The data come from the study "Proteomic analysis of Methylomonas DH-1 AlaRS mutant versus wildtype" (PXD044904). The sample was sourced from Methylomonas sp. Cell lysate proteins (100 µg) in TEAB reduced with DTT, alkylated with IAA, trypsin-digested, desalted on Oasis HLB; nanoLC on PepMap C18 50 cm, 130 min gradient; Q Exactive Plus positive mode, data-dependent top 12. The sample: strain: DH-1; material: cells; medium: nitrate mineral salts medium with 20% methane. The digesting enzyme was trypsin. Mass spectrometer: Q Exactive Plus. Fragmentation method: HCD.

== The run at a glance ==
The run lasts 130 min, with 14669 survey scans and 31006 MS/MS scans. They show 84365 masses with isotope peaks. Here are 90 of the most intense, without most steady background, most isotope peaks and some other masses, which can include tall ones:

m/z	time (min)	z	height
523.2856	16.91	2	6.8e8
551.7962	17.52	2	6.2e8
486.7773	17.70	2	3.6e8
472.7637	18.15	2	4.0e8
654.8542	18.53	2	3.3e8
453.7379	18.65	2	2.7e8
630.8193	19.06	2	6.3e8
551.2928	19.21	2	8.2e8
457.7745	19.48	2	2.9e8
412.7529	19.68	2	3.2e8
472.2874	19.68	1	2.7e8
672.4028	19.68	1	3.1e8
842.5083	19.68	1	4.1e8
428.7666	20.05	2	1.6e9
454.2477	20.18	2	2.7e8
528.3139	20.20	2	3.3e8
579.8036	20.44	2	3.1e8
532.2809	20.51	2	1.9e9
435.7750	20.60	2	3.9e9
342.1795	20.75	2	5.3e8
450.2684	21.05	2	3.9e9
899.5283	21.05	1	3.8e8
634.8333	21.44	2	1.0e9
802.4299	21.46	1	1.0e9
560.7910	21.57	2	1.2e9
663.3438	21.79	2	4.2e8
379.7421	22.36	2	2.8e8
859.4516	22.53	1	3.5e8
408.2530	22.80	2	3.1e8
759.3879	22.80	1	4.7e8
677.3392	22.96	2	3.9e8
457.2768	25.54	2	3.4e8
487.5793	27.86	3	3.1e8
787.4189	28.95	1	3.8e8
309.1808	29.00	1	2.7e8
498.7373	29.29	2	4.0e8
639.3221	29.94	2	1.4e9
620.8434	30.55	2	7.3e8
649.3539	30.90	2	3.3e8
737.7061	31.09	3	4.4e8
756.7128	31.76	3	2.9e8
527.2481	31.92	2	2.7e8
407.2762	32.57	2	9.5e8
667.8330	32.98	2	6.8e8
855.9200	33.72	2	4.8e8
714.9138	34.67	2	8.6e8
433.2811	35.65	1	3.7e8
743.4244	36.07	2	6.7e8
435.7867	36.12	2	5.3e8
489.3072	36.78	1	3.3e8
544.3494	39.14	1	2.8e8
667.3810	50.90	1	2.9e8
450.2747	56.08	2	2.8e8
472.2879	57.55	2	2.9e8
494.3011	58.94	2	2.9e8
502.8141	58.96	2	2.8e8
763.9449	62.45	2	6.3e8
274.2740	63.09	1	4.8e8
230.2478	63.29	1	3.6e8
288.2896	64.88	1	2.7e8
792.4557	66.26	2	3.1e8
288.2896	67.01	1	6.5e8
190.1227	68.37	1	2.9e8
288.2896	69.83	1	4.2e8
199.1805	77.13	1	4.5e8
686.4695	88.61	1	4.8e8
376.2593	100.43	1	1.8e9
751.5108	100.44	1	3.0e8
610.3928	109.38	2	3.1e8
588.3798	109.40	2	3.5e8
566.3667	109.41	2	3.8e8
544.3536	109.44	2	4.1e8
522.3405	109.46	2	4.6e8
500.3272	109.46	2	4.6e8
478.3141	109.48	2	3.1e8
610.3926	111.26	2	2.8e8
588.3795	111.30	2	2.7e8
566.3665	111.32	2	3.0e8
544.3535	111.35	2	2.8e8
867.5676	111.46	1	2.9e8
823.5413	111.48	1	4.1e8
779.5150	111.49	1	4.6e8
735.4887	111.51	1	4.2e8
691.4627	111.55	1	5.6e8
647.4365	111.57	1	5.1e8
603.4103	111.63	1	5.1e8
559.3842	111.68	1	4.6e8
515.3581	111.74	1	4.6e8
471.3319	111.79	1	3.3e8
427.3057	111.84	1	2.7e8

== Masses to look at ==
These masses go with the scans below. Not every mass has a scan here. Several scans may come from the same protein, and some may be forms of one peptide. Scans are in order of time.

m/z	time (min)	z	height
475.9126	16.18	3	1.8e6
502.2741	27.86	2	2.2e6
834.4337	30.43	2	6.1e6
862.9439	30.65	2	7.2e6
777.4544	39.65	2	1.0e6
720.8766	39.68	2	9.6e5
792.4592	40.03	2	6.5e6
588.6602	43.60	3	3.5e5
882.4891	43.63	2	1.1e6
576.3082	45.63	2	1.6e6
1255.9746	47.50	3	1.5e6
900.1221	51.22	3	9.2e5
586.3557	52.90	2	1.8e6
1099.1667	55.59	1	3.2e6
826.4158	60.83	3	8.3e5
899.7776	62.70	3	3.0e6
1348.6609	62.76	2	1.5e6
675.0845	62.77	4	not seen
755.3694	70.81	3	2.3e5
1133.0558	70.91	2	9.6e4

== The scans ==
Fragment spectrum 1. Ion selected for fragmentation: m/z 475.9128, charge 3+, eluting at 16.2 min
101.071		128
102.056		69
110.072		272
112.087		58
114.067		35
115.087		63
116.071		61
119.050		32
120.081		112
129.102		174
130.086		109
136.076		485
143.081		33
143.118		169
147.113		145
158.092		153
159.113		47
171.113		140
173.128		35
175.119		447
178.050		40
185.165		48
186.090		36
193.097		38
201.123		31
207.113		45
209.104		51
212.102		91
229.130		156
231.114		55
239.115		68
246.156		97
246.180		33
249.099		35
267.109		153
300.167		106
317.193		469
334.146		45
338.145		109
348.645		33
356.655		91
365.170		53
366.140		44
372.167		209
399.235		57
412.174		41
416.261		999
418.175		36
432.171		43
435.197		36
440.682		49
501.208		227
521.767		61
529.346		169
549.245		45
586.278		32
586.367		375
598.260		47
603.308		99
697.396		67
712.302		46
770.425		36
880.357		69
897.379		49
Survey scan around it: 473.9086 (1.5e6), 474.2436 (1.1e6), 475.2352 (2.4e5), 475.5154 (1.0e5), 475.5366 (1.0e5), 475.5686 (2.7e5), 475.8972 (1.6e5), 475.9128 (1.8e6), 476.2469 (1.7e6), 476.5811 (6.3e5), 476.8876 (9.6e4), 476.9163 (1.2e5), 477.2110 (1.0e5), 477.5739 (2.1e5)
Assignment: YAHEPNQGIVAAR
How sure: 0.99
Lower-ranked matches: none
Source protein: Glycosyltransferase (A1356_01810, A0AA91D9C2, Methylomonas koyamae)
Fragment matches:
- 175.119: y1+
- 246.156: y2+
- 317.193: y3+
- 416.261: y4+
- 529.346: y5+
- 586.367: y6+
- 372.167: b3+
- 501.208: b4+
- 598.260: b5+
- 712.302: b6+
- 356.655: b6++
- 897.379: b8+
- 158.092: y1-NH3+
- 229.130: y2-NH3+
- 300.167: y3-NH3+
- 399.235: y4-NH3+
- 697.396: y7-NH3+
- 412.174: b7-NH3++
- 880.357: b8-NH3+
- 440.682: b8-NH3++
- 207.113: a2+
- 115.087: internal AA-CO
- 143.081: internal AA
- 143.118: internal GI-CO
- 171.113: internal GI
- 209.104: internal AH
- 212.102: internal PN
- 239.115: internal HE-CO
- 249.099: internal HE-H2O
- 267.109: internal HE
- 338.145: internal AHE
- 435.197: internal AHEP
- 101.071: immonium Q
- 102.056: immonium E
- 110.072: immonium H
- 112.087: immonium R-NH3
- 136.076: immonium Y

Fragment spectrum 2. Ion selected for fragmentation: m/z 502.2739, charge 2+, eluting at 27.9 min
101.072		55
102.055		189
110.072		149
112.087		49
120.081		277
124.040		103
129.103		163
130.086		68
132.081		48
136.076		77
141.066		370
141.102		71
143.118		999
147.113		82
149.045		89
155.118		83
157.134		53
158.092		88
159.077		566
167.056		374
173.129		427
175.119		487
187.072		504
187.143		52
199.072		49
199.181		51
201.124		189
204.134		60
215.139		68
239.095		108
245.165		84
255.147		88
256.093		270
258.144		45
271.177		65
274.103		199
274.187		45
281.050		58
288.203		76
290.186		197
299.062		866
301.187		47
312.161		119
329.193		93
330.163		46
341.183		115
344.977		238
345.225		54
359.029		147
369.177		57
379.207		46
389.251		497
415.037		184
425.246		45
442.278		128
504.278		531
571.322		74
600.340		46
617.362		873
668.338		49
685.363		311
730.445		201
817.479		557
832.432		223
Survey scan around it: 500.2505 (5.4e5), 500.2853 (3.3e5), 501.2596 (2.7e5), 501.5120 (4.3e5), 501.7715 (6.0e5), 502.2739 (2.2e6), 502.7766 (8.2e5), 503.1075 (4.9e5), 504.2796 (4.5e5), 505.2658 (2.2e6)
Assignment: GESLLDTIR
How sure: 0.99
Lower-ranked matches: none
Source protein: Aspartate carbamoyltransferase (pyrB, A0A177ND04, Methylomonas koyamae)
Fragment matches:
- 175.119: y1+
- 288.203: y2+
- 389.251: y3+
- 504.278: y4+
- 617.362: y5+
- 730.445: y6+
- 817.479: y7+
- 187.072: b2+
- 274.103: b3+
- 158.092: y1-NH3+
- 271.177: y2-NH3+
- 600.340: y5-NH3+
- 256.093: b3-H2O+
- 369.177: b4-H2O+
- 159.077: a2+
- 102.055: immonium E
- 112.087: immonium R-NH3

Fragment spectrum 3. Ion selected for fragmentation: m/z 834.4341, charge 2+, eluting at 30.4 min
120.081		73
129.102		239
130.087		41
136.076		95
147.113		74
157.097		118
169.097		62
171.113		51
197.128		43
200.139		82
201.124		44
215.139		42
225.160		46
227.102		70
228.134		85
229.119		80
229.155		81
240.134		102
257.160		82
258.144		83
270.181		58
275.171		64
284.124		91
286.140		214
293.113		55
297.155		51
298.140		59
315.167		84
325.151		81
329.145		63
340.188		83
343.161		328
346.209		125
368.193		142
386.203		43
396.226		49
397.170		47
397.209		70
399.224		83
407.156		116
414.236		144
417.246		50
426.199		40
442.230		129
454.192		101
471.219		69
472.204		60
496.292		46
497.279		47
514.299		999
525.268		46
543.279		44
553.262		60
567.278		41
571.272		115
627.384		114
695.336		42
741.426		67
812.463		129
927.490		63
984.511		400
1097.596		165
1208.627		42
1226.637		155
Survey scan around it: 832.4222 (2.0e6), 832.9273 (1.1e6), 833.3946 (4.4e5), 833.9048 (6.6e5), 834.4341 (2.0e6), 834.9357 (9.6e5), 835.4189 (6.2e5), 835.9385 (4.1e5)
Assignment: GDLGVEIGDANLPAAQK
How sure: 0.99
Lower-ranked matches: none
Source protein: Pyruvate kinase (A1507_07685, A0A177NMF4, Methylomonas koyamae)
Fragment matches:
- 147.113: y1+
- 275.171: y2+
- 346.209: y3+
- 417.246: y4+
- 514.299: y5+
- 627.384: y6+
- 741.426: y7+
- 812.463: y8+
- 927.490: y9+
- 984.511: y10+
- 1097.596: y11+
- 1226.637: y12+
- 286.140: b3+
- 343.161: b4+
- 442.230: b5+
- 571.272: b6+
- 129.102: y1-H2O+
- 130.087: y1-NH3+
- 257.160: y2-H2O+
- 1208.627: y12-H2O+
- 325.151: b4-H2O+
- 553.262: b6-H2O+
- 258.144: a3+
- 315.167: a4+
- 414.236: a5+
- 543.279: a6+
- 157.097: internal GV
- 169.097: internal PA
- 171.113: internal LG
- 200.139: internal NL-CO
- 201.124: internal DL-CO
- 228.134: internal NL
- 229.119: internal DL
- 240.134: internal PAA
- 270.181: internal LGV
- 368.193: internal PAAQ
- 396.226: internal ANLP
- 399.224: internal LGVE

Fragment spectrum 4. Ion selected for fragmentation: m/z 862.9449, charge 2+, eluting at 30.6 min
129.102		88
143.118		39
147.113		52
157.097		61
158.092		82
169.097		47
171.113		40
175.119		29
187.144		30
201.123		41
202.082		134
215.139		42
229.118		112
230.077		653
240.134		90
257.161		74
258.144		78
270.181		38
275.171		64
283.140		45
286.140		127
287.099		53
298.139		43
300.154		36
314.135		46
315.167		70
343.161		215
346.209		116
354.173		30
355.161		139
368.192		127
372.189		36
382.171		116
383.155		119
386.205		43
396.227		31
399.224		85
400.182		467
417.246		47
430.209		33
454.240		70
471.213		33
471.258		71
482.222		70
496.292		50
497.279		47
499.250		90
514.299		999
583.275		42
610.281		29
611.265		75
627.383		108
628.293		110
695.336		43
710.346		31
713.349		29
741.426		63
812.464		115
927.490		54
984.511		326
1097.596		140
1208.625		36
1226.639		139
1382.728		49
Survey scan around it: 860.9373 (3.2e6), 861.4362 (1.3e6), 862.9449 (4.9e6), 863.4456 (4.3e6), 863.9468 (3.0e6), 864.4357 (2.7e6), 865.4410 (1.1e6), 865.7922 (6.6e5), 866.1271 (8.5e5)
Relative to scan 3, the neutral mass is about 57.02 Da heavier. Recurring here: scan 3's y5+, y6+, y7+, y8+, y9+, y10+, y11+ and y12+. Shifted by that mass: that scan's b3+ to 343.161, b4+ to 400.182, b5+ to 499.250, b6+ to 628.293.
Assignment: (cam)-GDLGVEIGDANLPAAQK
How sure: 0.60
Lower-ranked matches: GD(cam)LGVEIGDANLPAAQK (prob. 0.10)
These differ only in where the modification sits.
Source protein: Pyruvate kinase (A1507_07685, A0A177NMF4, Methylomonas koyamae), if the peptide is right
Fragment matches, assuming the first:
- 147.113: y1+
- 275.171: y2+
- 346.209: y3+
- 417.246: y4+
- 514.299: y5+
- 627.383: y6+
- 741.426: y7+
- 812.464: y8+
- 927.490: y9+
- 984.511: y10+
- 1097.596: y11+
- 1226.639: y12+
- 1382.728: y14+
- 230.077: b2+
- 343.161: b3+
- 400.182: b4+
- 499.250: b5+
- 628.293: b6+
- 129.102: y1-H2O+
- 257.161: y2-H2O+
- 258.144: y2-NH3+
- 1208.625: y12-H2O+
- 382.171: b4-H2O+
- 610.281: b6-H2O+
- 202.082: a2+
- 315.167: a3+
- 372.189: a4+
- 471.258: a5+
- 143.118: internal LG-CO
- 157.097: internal GV
- 169.097: internal PA
- 171.113: internal LG
- 201.123: internal DL-CO
- 229.118: internal DL
- 240.134: internal PAA
- 270.181: internal LGV
- 286.140: internal DLG
- 300.154: internal EIG
- 368.192: internal PAAQ
- 396.227: internal ANLP
- 399.224: internal LGVE

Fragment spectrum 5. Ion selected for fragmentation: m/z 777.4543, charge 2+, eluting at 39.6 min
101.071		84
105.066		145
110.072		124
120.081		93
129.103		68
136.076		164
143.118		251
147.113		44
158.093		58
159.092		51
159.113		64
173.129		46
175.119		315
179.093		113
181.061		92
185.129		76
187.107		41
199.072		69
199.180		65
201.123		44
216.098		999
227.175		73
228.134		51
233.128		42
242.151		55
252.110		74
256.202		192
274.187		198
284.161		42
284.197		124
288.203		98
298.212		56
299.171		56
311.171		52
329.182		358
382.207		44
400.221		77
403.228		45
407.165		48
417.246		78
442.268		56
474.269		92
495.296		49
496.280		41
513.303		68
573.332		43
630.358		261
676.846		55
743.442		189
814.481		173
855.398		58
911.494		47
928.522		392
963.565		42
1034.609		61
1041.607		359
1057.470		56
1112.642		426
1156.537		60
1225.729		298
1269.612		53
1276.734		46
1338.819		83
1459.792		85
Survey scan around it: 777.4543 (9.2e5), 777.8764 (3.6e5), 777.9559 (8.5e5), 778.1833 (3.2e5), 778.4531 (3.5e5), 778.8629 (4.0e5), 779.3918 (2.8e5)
Assignment: SQILALNALGVAEVR
How sure: 0.99
Lower-ranked matches: none
Source protein: Aspartate carbamoyltransferase (pyrB, A0A177ND04, Methylomonas koyamae)
Fragment matches:
- 175.119: y1+
- 274.187: y2+
- 403.228: y3+
- 474.269: y4+
- 573.332: y5+
- 630.358: y6+
- 743.442: y7+
- 814.481: y8+
- 928.522: y9+
- 1041.607: y10+
- 1112.642: y11+
- 1225.729: y12+
- 1338.819: y13+
- 216.098: b2+
- 329.182: b3+
- 442.268: b4+
- 513.303: b5+
- 158.093: y1-NH3+
- 911.494: y9-NH3+
- 199.072: b2-NH3+
- 311.171: b3-H2O+
- 495.296: b5-H2O+
- 496.280: b5-NH3+
- 963.565: b10-H2O+
- 185.129: internal LA
- 199.180: internal IL-CO
- 227.175: internal IL
- 228.134: internal LN
- 242.151: internal QI
- 298.212: internal ILA
- 299.171: internal ALN
- 101.071: immonium Q

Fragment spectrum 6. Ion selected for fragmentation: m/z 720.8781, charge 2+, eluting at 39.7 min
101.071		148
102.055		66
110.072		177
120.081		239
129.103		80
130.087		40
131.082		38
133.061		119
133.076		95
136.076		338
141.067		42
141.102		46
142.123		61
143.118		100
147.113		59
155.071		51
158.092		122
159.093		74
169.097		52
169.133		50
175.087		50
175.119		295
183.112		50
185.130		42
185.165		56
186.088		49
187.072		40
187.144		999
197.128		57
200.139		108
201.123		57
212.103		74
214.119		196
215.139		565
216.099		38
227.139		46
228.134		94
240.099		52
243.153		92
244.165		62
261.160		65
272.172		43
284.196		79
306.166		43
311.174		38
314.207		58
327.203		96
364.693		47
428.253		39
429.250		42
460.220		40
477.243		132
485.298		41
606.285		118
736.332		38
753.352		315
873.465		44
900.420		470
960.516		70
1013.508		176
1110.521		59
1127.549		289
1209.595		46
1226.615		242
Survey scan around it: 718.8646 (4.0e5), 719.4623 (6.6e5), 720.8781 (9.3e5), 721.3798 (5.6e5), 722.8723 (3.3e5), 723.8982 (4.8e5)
Assignment: TIVNLFFENSTR
How sure: 0.99
Lower-ranked matches: none
Source protein: Aspartate carbamoyltransferase (pyrB, A0A177ND04, Methylomonas koyamae)
Fragment matches:
- 175.119: y1+
- 477.243: y4+
- 606.285: y5+
- 753.352: y6+
- 900.420: y7+
- 1013.508: y8+
- 1127.549: y9+
- 1226.615: y10+
- 215.139: b2+
- 314.207: b3+
- 428.253: b4+
- 158.092: y1-NH3+
- 460.220: y4-NH3+
- 736.332: y6-NH3+
- 1110.521: y9-NH3+
- 1209.595: y10-NH3+
- 197.128: b2-H2O+
- 187.144: a2+
- 200.139: internal NL-CO
- 214.119: internal VN
- 228.134: internal NL
- 261.160: internal LF
- 327.203: internal IVN
- 102.055: immonium E
- 120.081: immonium F

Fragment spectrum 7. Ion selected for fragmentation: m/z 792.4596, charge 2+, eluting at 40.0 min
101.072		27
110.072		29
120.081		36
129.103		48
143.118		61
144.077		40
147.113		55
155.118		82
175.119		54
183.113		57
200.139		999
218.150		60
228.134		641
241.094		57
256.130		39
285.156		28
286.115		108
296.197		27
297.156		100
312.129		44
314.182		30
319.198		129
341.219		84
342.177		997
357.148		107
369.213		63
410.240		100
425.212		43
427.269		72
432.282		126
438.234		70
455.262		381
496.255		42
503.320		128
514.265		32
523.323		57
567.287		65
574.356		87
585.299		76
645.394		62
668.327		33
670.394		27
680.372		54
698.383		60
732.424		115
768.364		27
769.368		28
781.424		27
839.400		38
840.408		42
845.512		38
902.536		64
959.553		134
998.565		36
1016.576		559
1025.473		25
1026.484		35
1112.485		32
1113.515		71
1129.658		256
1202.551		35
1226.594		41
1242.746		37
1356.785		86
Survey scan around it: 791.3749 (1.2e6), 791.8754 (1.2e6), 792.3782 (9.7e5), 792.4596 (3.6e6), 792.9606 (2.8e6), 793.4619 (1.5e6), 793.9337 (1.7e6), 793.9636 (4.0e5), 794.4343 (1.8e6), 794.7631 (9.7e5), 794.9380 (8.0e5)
Assignment: (cam)-GINLLGGGLSAAALTAK
How sure: 0.70
Lower-ranked matches: none
Source protein: Pyruvate kinase (A1507_07685, A0A177NMF4, Methylomonas koyamae), if the peptide is right
Fragment matches:
- 147.113: y1+
- 218.150: y2+
- 319.198: y3+
- 432.282: y4+
- 503.320: y5+
- 574.356: y6+
- 645.394: y7+
- 732.424: y8+
- 845.512: y9+
- 902.536: y10+
- 959.553: y11+
- 1016.576: y12+
- 1129.658: y13+
- 1242.746: y14+
- 1356.785: y15+
- 228.134: b2+
- 342.177: b3+
- 455.262: b4+
- 129.103: y1-H2O+
- 998.565: y12-H2O+
- 438.234: b4-NH3+
- 200.139: a2+
- 314.182: a3+
- 427.269: a4+
- 285.156: internal LGGG
- 341.219: internal INL

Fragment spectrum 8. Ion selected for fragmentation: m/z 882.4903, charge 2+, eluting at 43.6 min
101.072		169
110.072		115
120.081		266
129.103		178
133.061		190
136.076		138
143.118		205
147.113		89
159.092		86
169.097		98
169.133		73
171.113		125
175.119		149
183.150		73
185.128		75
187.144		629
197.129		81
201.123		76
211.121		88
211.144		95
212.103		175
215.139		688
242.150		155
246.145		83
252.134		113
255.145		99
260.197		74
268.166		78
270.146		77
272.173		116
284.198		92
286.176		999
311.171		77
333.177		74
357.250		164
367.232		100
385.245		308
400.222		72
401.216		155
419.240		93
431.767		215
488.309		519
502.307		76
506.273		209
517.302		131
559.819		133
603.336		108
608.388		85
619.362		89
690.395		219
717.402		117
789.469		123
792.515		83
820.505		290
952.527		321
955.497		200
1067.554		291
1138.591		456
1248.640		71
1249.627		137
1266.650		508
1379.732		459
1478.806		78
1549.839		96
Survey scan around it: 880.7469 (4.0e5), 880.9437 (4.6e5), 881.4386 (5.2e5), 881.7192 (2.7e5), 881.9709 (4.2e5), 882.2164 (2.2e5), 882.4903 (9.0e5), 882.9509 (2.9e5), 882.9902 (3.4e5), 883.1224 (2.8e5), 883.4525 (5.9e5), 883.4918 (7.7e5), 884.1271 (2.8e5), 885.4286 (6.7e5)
Assignment: TIAVIQADYVAISFPR
How sure: 0.99
Lower-ranked matches: none
Source protein: Pyruvate kinase (A1507_07685, A0A177NMF4, Methylomonas koyamae)
Fragment matches:
- 175.119: y1+
- 272.173: y2+
- 419.240: y3+
- 506.273: y4+
- 619.362: y5+
- 690.395: y6+
- 789.469: y7+
- 952.527: y8+
- 1067.554: y9+
- 1138.591: y10+
- 1266.650: y11+
- 1379.732: y12+
- 1478.806: y13+
- 1549.839: y14+
- 215.139: b2+
- 286.176: b3+
- 385.245: b4+
- 255.145: y2-NH3+
- 1248.640: y11-H2O+
- 1249.627: y11-NH3+
- 197.129: b2-H2O+
- 268.166: b3-H2O+
- 367.232: b4-H2O+
- 187.144: a2+
- 357.250: a4+
- 143.118: internal AV-CO
- 171.113: internal AV
- 185.128: internal IA
- 201.123: internal IS
- 242.150: internal IQ
- 284.198: internal IAV
- 101.072: immonium Q
- 120.081: immonium F
- 136.076: immonium Y

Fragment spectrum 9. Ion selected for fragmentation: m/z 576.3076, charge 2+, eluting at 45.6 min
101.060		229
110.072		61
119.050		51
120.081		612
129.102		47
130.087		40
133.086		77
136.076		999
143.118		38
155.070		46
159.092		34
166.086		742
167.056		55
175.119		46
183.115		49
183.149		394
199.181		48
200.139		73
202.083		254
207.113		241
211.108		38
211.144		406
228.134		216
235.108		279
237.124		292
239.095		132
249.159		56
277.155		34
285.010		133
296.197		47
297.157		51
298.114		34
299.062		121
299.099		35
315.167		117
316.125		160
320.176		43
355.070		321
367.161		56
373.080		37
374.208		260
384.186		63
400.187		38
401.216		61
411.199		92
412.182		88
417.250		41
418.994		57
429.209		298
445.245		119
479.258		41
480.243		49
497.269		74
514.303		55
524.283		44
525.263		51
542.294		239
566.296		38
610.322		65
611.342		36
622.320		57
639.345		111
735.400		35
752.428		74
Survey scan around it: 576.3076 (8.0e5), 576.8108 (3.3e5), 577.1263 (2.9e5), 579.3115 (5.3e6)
Assignment: INSNIPIYAF
How sure: 0.99
Lower-ranked matches: none
Source protein: Pyruvate kinase (A1507_07685, A0A177NMF4, Methylomonas koyamae)
Fragment matches:
- 166.086: y1+
- 237.124: y2+
- 400.187: y3+
- 610.322: y5+
- 228.134: b2+
- 315.167: b3+
- 429.209: b4+
- 542.294: b5+
- 639.345: b6+
- 752.428: b7+
- 211.108: b2-NH3+
- 297.157: b3-H2O+
- 411.199: b4-H2O+
- 412.182: b4-NH3+
- 524.283: b5-H2O+
- 525.263: b5-NH3+
- 622.320: b6-NH3+
- 735.400: b7-NH3+
- 200.139: a2+
- 401.216: a4+
- 183.149: internal IP-CO
- 202.083: internal NS
- 207.113: internal YA-CO
- 211.144: internal IP
- 235.108: internal YA
- 249.159: internal IY-CO
- 277.155: internal IY
- 298.114: internal NSN-H2O
- 316.125: internal NSN
- 374.208: internal PIY
- 445.245: internal PIYA
- 120.081: immonium F
- 136.076: immonium Y

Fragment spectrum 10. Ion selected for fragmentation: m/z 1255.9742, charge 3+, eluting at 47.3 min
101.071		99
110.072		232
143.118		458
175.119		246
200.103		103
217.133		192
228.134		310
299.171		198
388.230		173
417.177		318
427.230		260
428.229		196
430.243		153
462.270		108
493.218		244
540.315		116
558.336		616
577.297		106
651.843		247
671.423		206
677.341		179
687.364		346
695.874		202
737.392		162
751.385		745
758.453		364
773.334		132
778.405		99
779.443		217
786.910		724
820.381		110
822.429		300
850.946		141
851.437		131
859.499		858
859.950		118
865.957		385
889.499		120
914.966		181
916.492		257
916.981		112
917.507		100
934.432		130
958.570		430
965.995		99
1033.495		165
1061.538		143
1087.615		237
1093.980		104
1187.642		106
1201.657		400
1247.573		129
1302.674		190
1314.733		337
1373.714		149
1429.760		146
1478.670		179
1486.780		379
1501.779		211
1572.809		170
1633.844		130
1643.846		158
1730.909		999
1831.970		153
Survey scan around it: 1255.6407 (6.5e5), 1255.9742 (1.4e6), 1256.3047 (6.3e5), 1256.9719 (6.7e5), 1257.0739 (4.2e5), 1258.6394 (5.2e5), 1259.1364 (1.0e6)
Assignment: unassigned

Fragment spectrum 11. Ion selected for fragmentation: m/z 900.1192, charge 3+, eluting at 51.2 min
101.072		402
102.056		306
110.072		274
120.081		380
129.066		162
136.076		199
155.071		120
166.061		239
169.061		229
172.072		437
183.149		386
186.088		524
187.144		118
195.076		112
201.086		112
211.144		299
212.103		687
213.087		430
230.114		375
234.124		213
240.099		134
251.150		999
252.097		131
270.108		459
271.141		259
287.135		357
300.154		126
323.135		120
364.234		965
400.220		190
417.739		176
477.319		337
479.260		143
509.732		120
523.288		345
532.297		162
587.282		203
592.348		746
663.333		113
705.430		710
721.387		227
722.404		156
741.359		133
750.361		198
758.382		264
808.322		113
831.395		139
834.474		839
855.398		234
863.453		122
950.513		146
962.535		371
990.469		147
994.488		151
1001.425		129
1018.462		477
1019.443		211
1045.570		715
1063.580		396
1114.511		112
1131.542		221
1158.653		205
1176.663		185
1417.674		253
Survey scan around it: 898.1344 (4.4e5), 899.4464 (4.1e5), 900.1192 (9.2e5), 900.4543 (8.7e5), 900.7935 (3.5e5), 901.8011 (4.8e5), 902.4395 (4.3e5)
Assignment: AEVFDVANAIVDGTDAIMLSAETASGK with an M+3 precursor
How sure: 0.55
Lower-ranked matches: none
Source protein: Pyruvate kinase (A1507_07685, A0A177NMF4, Methylomonas koyamae), if the peptide is right
Fragment matches:
- 663.333: y7+
- 750.361: y8+
- 863.453: y9+
- 994.488: y10+
- 201.086: b2+
- 300.154: b3+
- 102.056: immonium E
- 120.081: immonium F

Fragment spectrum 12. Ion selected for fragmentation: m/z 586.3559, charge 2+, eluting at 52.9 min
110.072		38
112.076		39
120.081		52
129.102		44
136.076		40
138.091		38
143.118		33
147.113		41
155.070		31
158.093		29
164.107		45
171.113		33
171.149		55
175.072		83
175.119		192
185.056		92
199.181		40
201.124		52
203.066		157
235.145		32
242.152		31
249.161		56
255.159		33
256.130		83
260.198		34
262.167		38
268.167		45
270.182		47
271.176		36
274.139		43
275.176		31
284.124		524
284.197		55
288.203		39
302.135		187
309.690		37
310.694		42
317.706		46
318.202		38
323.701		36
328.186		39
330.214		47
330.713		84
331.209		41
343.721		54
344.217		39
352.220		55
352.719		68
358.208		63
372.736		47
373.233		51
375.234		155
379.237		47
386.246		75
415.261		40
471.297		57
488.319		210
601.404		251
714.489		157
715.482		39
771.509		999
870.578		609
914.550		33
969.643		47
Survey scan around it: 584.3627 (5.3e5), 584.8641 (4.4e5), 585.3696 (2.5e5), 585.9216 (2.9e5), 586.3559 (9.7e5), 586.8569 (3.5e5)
Assignment: DSVVGLLLSLR
How sure: 0.99
Lower-ranked matches: none
Source protein: Proline dehydrogenase (A1507_04145, A0A177MZT3, Methylomonas koyamae)
Fragment matches:
- 175.119: y1+
- 288.203: y2+
- 375.234: y3+
- 488.319: y4+
- 601.404: y5+
- 714.489: y6+
- 771.509: y7+
- 870.578: y8+
- 969.643: y9+
- 203.066: b2+
- 302.135: b3+
- 158.093: y1-NH3+
- 271.176: y2-NH3+
- 358.208: y3-NH3+
- 471.297: y4-NH3+
- 185.056: b2-H2O+
- 284.124: b3-H2O+
- 175.072: a2+
- 274.139: a3+
- 143.118: internal GL-CO
- 171.113: internal GL
- 201.124: internal LS
- 270.182: internal VGL
- 284.197: internal GLL

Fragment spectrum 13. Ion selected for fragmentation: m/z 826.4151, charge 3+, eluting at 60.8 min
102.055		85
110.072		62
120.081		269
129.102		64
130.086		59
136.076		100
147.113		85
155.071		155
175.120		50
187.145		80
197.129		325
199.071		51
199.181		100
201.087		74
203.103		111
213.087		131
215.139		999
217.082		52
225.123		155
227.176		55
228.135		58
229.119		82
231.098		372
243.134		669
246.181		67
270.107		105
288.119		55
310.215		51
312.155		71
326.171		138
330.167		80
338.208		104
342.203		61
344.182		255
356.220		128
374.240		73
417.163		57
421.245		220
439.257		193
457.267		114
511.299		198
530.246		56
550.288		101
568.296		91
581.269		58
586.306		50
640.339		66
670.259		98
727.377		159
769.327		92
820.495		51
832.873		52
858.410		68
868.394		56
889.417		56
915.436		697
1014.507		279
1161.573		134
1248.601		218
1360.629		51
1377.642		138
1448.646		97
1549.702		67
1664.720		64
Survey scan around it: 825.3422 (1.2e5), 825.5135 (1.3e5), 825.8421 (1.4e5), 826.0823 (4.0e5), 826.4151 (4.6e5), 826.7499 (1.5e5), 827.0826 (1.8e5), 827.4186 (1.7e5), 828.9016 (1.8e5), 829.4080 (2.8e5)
Assignment: ELLTEILDTAESFVGMSEHQVK with an M+1 precursor
How sure: 0.99
Lower-ranked matches: none
Source protein: Aspartate carbamoyltransferase (pyrB, A0A177ND04, Methylomonas koyamae)
Fragment matches:
- 147.113: y1+
- 246.181: y2+
- 374.240: y3+
- 511.299: y4+
- 640.339: y5+
- 727.377: y6+
- 858.410: y7+
- 915.436: y8+
- 1014.507: y9+
- 1161.573: y10+
- 1248.601: y11+
- 1377.642: y12+
- 1549.702: y14+
- 832.873: y15++
- 889.417: y16++
- 243.134: b2+
- 356.220: b3+
- 457.267: b4+
- 586.306: b5+
- 129.102: y1-H2O+
- 130.086: y1-NH3+
- 312.155: y5-NH3++
- 1360.629: y12-NH3+
- 225.123: b2-H2O+
- 338.208: b3-H2O+
- 439.257: b4-H2O+
- 568.296: b5-H2O+
- 102.055: a1+
- 215.139: a2+
- 199.071: internal DT-H2O
- 199.181: internal LL-CO
- 201.087: internal AE
- 203.103: internal TE-CO
- 213.087: internal TE-H2O
- 217.082: internal DT
- 227.176: internal LL
- 228.135: internal QV
- 229.119: internal LD
- 231.098: internal TE
- 270.107: internal DTA-H2O
- 288.119: internal DTA
- 326.171: internal LTE-H2O
- 330.167: internal LDT
- 342.203: internal ILD
- 344.182: internal LTE
- 417.163: internal DTAE
- 110.072: immonium H
- 120.081: immonium F

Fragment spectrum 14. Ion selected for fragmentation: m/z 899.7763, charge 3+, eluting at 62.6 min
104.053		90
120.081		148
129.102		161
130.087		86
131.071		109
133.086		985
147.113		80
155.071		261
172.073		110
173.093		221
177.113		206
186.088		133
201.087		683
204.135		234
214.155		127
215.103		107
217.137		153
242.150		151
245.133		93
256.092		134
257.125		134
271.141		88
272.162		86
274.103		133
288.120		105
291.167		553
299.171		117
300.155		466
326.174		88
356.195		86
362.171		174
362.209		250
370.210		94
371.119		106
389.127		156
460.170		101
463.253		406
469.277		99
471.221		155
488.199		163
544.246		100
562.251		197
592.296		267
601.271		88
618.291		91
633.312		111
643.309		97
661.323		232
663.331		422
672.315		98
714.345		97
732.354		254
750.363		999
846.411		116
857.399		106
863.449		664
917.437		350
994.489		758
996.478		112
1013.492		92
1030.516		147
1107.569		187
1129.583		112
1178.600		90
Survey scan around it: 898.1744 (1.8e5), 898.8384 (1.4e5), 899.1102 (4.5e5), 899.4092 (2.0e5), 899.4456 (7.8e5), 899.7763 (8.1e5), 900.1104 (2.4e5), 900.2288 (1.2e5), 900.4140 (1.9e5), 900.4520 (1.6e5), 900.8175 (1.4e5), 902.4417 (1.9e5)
Assignment: AEVFDVANAIVDGTDAIMLSAETASGK with an M+2 precursor
How sure: 0.99
Lower-ranked matches: none
Source protein: Pyruvate kinase (A1507_07685, A0A177NMF4, Methylomonas koyamae)
Fragment matches:
- 147.113: y1+
- 204.135: y2+
- 291.167: y3+
- 362.209: y4+
- 463.253: y5+
- 592.296: y6+
- 663.331: y7+
- 750.363: y8+
- 863.449: y9+
- 994.489: y10+
- 1107.569: y11+
- 1178.600: y12+
- 201.087: b2+
- 300.155: b3+
- 562.251: b5+
- 661.323: b6+
- 732.354: b7+
- 846.411: b8+
- 917.437: b9+
- 1030.516: b10+
- 1129.583: b11+
- 129.102: y1-H2O+
- 130.087: y1-NH3+
- 544.246: b5-H2O+
- 643.309: b6-H2O+
- 714.345: b7-H2O+
- 1013.492: b10-NH3+
- 173.093: a2+
- 272.162: a3+
- 186.088: internal AN
- 215.103: internal DV
- 217.137: internal IM-CO
- 245.133: internal IM
- 256.092: internal DGT-H2O
- 257.125: internal ANA
- 274.103: internal DGT
- 288.120: internal TDA
- 299.171: internal NAI
- 356.195: internal VANA
- 362.171: internal VFD
- 370.210: internal ANAI
- 104.053: immonium M
- 120.081: immonium F

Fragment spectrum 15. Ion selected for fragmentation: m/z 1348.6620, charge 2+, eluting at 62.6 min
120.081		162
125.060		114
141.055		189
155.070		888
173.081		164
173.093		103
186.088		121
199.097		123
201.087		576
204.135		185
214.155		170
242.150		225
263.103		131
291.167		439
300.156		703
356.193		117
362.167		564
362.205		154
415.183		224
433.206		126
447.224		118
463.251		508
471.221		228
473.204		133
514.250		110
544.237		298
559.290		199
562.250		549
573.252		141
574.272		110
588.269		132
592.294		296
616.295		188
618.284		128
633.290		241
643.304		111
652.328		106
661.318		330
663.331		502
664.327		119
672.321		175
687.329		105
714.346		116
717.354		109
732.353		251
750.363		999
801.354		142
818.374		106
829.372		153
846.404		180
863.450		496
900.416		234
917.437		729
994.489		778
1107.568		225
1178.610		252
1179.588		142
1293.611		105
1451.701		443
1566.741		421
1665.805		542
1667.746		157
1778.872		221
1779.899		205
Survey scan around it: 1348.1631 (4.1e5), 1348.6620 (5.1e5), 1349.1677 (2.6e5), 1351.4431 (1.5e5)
Assignment: AEVFDVANAIVDGTDAIMLSAETASGK with an M+1 precursor
How sure: 0.99
Lower-ranked matches: none
Source protein: Pyruvate kinase (A1507_07685, A0A177NMF4, Methylomonas koyamae)
Fragment matches:
- 204.135: y2+
- 291.167: y3+
- 362.205: y4+
- 463.251: y5+
- 592.294: y6+
- 663.331: y7+
- 750.363: y8+
- 863.450: y9+
- 994.489: y10+
- 1107.568: y11+
- 1178.610: y12+
- 1451.701: y15+
- 1566.741: y16+
- 1665.805: y17+
- 1778.872: y18+
- 201.087: b2+
- 300.156: b3+
- 447.224: b4+
- 562.250: b5+
- 661.318: b6+
- 732.353: b7+
- 846.404: b8+
- 917.437: b9+
- 717.354: y15-H2O++
- 544.237: b5-H2O+
- 643.304: b6-H2O+
- 714.346: b7-H2O+
- 829.372: b8-NH3+
- 900.416: b9-NH3+
- 173.093: a2+
- 186.088: internal AN
- 263.103: internal FD
- 356.193: internal VANA
- 433.206: internal FDVA
- 120.081: immonium F

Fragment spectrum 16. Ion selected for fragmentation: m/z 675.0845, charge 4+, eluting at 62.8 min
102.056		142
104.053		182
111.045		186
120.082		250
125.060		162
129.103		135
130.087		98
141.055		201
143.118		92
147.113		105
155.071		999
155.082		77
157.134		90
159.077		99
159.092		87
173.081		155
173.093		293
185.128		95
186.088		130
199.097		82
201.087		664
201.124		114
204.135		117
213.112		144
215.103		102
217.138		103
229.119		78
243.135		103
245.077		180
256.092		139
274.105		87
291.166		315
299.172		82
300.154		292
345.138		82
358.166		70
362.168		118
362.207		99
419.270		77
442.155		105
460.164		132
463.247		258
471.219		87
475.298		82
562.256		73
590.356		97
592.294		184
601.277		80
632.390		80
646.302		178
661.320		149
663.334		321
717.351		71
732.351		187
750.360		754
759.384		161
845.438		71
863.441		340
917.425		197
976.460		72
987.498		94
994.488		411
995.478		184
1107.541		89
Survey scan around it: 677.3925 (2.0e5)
Assignment: AEVFDVANAIVDGTDAIMLSAETASGK with an M+2 precursor
How sure: 0.99
Lower-ranked matches: none
Source protein: Pyruvate kinase (A1507_07685, A0A177NMF4, Methylomonas koyamae)
Fragment matches:
- 147.113: y1+
- 204.135: y2+
- 291.166: y3+
- 362.207: y4+
- 463.247: y5+
- 592.294: y6+
- 663.334: y7+
- 750.360: y8+
- 863.441: y9+
- 994.488: y10+
- 201.087: b2+
- 300.154: b3+
- 562.256: b5+
- 661.320: b6+
- 732.351: b7+
- 917.425: b9+
- 129.103: y1-H2O+
- 130.087: y1-NH3+
- 646.302: y7-NH3+
- 845.438: y9-H2O+
- 976.460: y10-H2O+
- 717.351: y15-H2O++
- 173.093: a2+
- 157.134: internal AI-CO
- 159.077: internal GT
- 185.128: internal AI
- 186.088: internal AN
- 201.124: internal LS
- 215.103: internal DV
- 229.119: internal EV
- 256.092: internal DGT-H2O
- 274.105: internal DGT
- 299.172: internal NAI
- 345.138: internal GTDA
- 102.056: immonium E
- 104.053: immonium M
- 120.082: immonium F

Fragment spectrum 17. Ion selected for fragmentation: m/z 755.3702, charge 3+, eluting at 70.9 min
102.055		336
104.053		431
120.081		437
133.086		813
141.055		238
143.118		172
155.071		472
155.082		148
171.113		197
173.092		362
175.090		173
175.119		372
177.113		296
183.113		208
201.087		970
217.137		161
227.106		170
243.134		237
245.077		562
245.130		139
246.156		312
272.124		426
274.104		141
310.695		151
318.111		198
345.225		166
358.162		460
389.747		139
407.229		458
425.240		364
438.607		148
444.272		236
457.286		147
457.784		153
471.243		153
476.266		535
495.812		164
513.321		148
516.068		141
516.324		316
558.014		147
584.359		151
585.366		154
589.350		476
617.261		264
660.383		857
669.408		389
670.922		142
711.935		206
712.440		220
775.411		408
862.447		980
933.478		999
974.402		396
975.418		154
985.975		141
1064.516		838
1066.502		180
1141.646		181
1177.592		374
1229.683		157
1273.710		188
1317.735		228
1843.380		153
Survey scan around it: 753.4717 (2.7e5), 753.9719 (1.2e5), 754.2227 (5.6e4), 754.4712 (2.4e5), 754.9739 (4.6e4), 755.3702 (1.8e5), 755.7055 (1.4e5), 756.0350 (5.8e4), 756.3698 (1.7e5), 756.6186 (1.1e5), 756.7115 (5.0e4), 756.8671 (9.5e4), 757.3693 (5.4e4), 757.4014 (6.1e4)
Assignment: AEAMDVIDEIIMASDAIMVAR
How sure: 0.99
Lower-ranked matches: none
Source protein: Pyruvate kinase (A1507_07685, A0A177NMF4, Methylomonas koyamae)
Fragment matches:
- 175.119: y1+
- 246.156: y2+
- 345.225: y3+
- 476.266: y4+
- 589.350: y5+
- 660.383: y6+
- 775.411: y7+
- 862.447: y8+
- 933.478: y9+
- 1064.516: y10+
- 1177.592: y11+
- 201.087: b2+
- 272.124: b3+
- 617.261: b6+
- 974.402: b9+
- 173.092: a2+
- 143.118: internal VA-CO
- 171.113: internal VA
- 217.137: internal IM-CO
- 243.134: internal EI
- 245.077: internal DE
- 245.130: internal IM
- 274.104: internal ASD
- 318.111: internal AMD
- 358.162: internal IDE
- 471.243: internal IDEI
- 102.055: immonium E
- 104.053: immonium M

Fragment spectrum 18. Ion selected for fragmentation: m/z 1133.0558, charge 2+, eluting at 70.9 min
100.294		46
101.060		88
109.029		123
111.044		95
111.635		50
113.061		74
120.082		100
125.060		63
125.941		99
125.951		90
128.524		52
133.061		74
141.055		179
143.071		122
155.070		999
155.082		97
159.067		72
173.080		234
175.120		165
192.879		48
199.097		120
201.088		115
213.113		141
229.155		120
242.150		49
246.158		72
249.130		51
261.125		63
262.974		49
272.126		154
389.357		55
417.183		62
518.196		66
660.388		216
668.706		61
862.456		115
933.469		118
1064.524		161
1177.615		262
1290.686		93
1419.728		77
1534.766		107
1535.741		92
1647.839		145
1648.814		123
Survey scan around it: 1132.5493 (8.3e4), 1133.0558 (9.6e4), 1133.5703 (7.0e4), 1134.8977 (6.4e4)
Assignment: AEAMDVIDEIIMASDAIMVAR with an M+1 precursor
How sure: 0.99
Lower-ranked matches: none
Source protein: Pyruvate kinase (A1507_07685, A0A177NMF4, Methylomonas koyamae)
Fragment matches:
- 175.120: y1+
- 246.158: y2+
- 660.388: y6+
- 862.456: y8+
- 933.469: y9+
- 1064.524: y10+
- 1177.615: y11+
- 1290.686: y12+
- 1419.728: y13+
- 1534.766: y14+
- 1647.839: y15+
- 201.088: b2+
- 272.126: b3+
- 518.196: b5+
- 417.183: internal AMDV

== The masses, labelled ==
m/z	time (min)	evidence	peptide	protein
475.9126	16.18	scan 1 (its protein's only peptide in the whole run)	YAHEPNQGIVAAR	Glycosyltransferase (A0AA91D9C2) (rests on one peptide)
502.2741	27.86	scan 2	GESLLDTIR	pyrB
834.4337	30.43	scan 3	GDLGVEIGDANLPAAQK	Pyruvate kinase (A0A177NMF4)
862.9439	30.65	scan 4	(cam)-GDLGVEIGDANLPAAQK (uncertain)	Pyruvate kinase (A0A177NMF4), if the peptide is right
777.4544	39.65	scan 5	SQILALNALGVAEVR	pyrB
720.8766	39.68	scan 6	TIVNLFFENSTR	pyrB
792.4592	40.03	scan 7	(cam)-GINLLGGGLSAAALTAK (uncertain)	Pyruvate kinase (A0A177NMF4), if the peptide is right
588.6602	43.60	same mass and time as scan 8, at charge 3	TIAVIQADYVAISFPR	Pyruvate kinase (A0A177NMF4)
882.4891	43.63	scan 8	TIAVIQADYVAISFPR	Pyruvate kinase (A0A177NMF4)
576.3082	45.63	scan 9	INSNIPIYAF	Pyruvate kinase (A0A177NMF4)
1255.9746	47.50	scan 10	not assigned	-
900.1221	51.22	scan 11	AEVFDVANAIVDGTDAIMLSAETASGK with an M+3 precursor (uncertain)	Pyruvate kinase (A0A177NMF4), if the peptide is right
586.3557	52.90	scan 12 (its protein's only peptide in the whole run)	DSVVGLLLSLR	Proline dehydrogenase (A0A177MZT3) (rests on one peptide)
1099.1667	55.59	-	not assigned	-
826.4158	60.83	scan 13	ELLTEILDTAESFVGMSEHQVK with an M+1 precursor	pyrB
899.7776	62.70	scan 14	AEVFDVANAIVDGTDAIMLSAETASGK with an M+2 precursor	Pyruvate kinase (A0A177NMF4)
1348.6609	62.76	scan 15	AEVFDVANAIVDGTDAIMLSAETASGK with an M+1 precursor	Pyruvate kinase (A0A177NMF4)
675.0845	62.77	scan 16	AEVFDVANAIVDGTDAIMLSAETASGK with an M+2 precursor	Pyruvate kinase (A0A177NMF4)
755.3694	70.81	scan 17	AEAMDVIDEIIMASDAIMVAR	Pyruvate kinase (A0A177NMF4)
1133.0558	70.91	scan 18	AEAMDVIDEIIMASDAIMVAR with an M+1 precursor	Pyruvate kinase (A0A177NMF4)

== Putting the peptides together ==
- Scans 2, 5, 6 and 13: 4 peptides of Aspartate carbamoyltransferase (pyrB, A0A177ND04, Methylomonas koyamae). These scans cover residues 25-46, 55-66, 95-103 and 183-197 of its 320 residues.
- Scans 3, 8, 9, 14, 15, 16, 17 and 18: 5 peptides of Pyruvate kinase (A1507_07685, A0A177NMF4, Methylomonas koyamae). These scans cover residues 183-198, 226-263, 295-321 and 393-402 of its 477 residues. Scans 4, 7 and 11 may belong here too.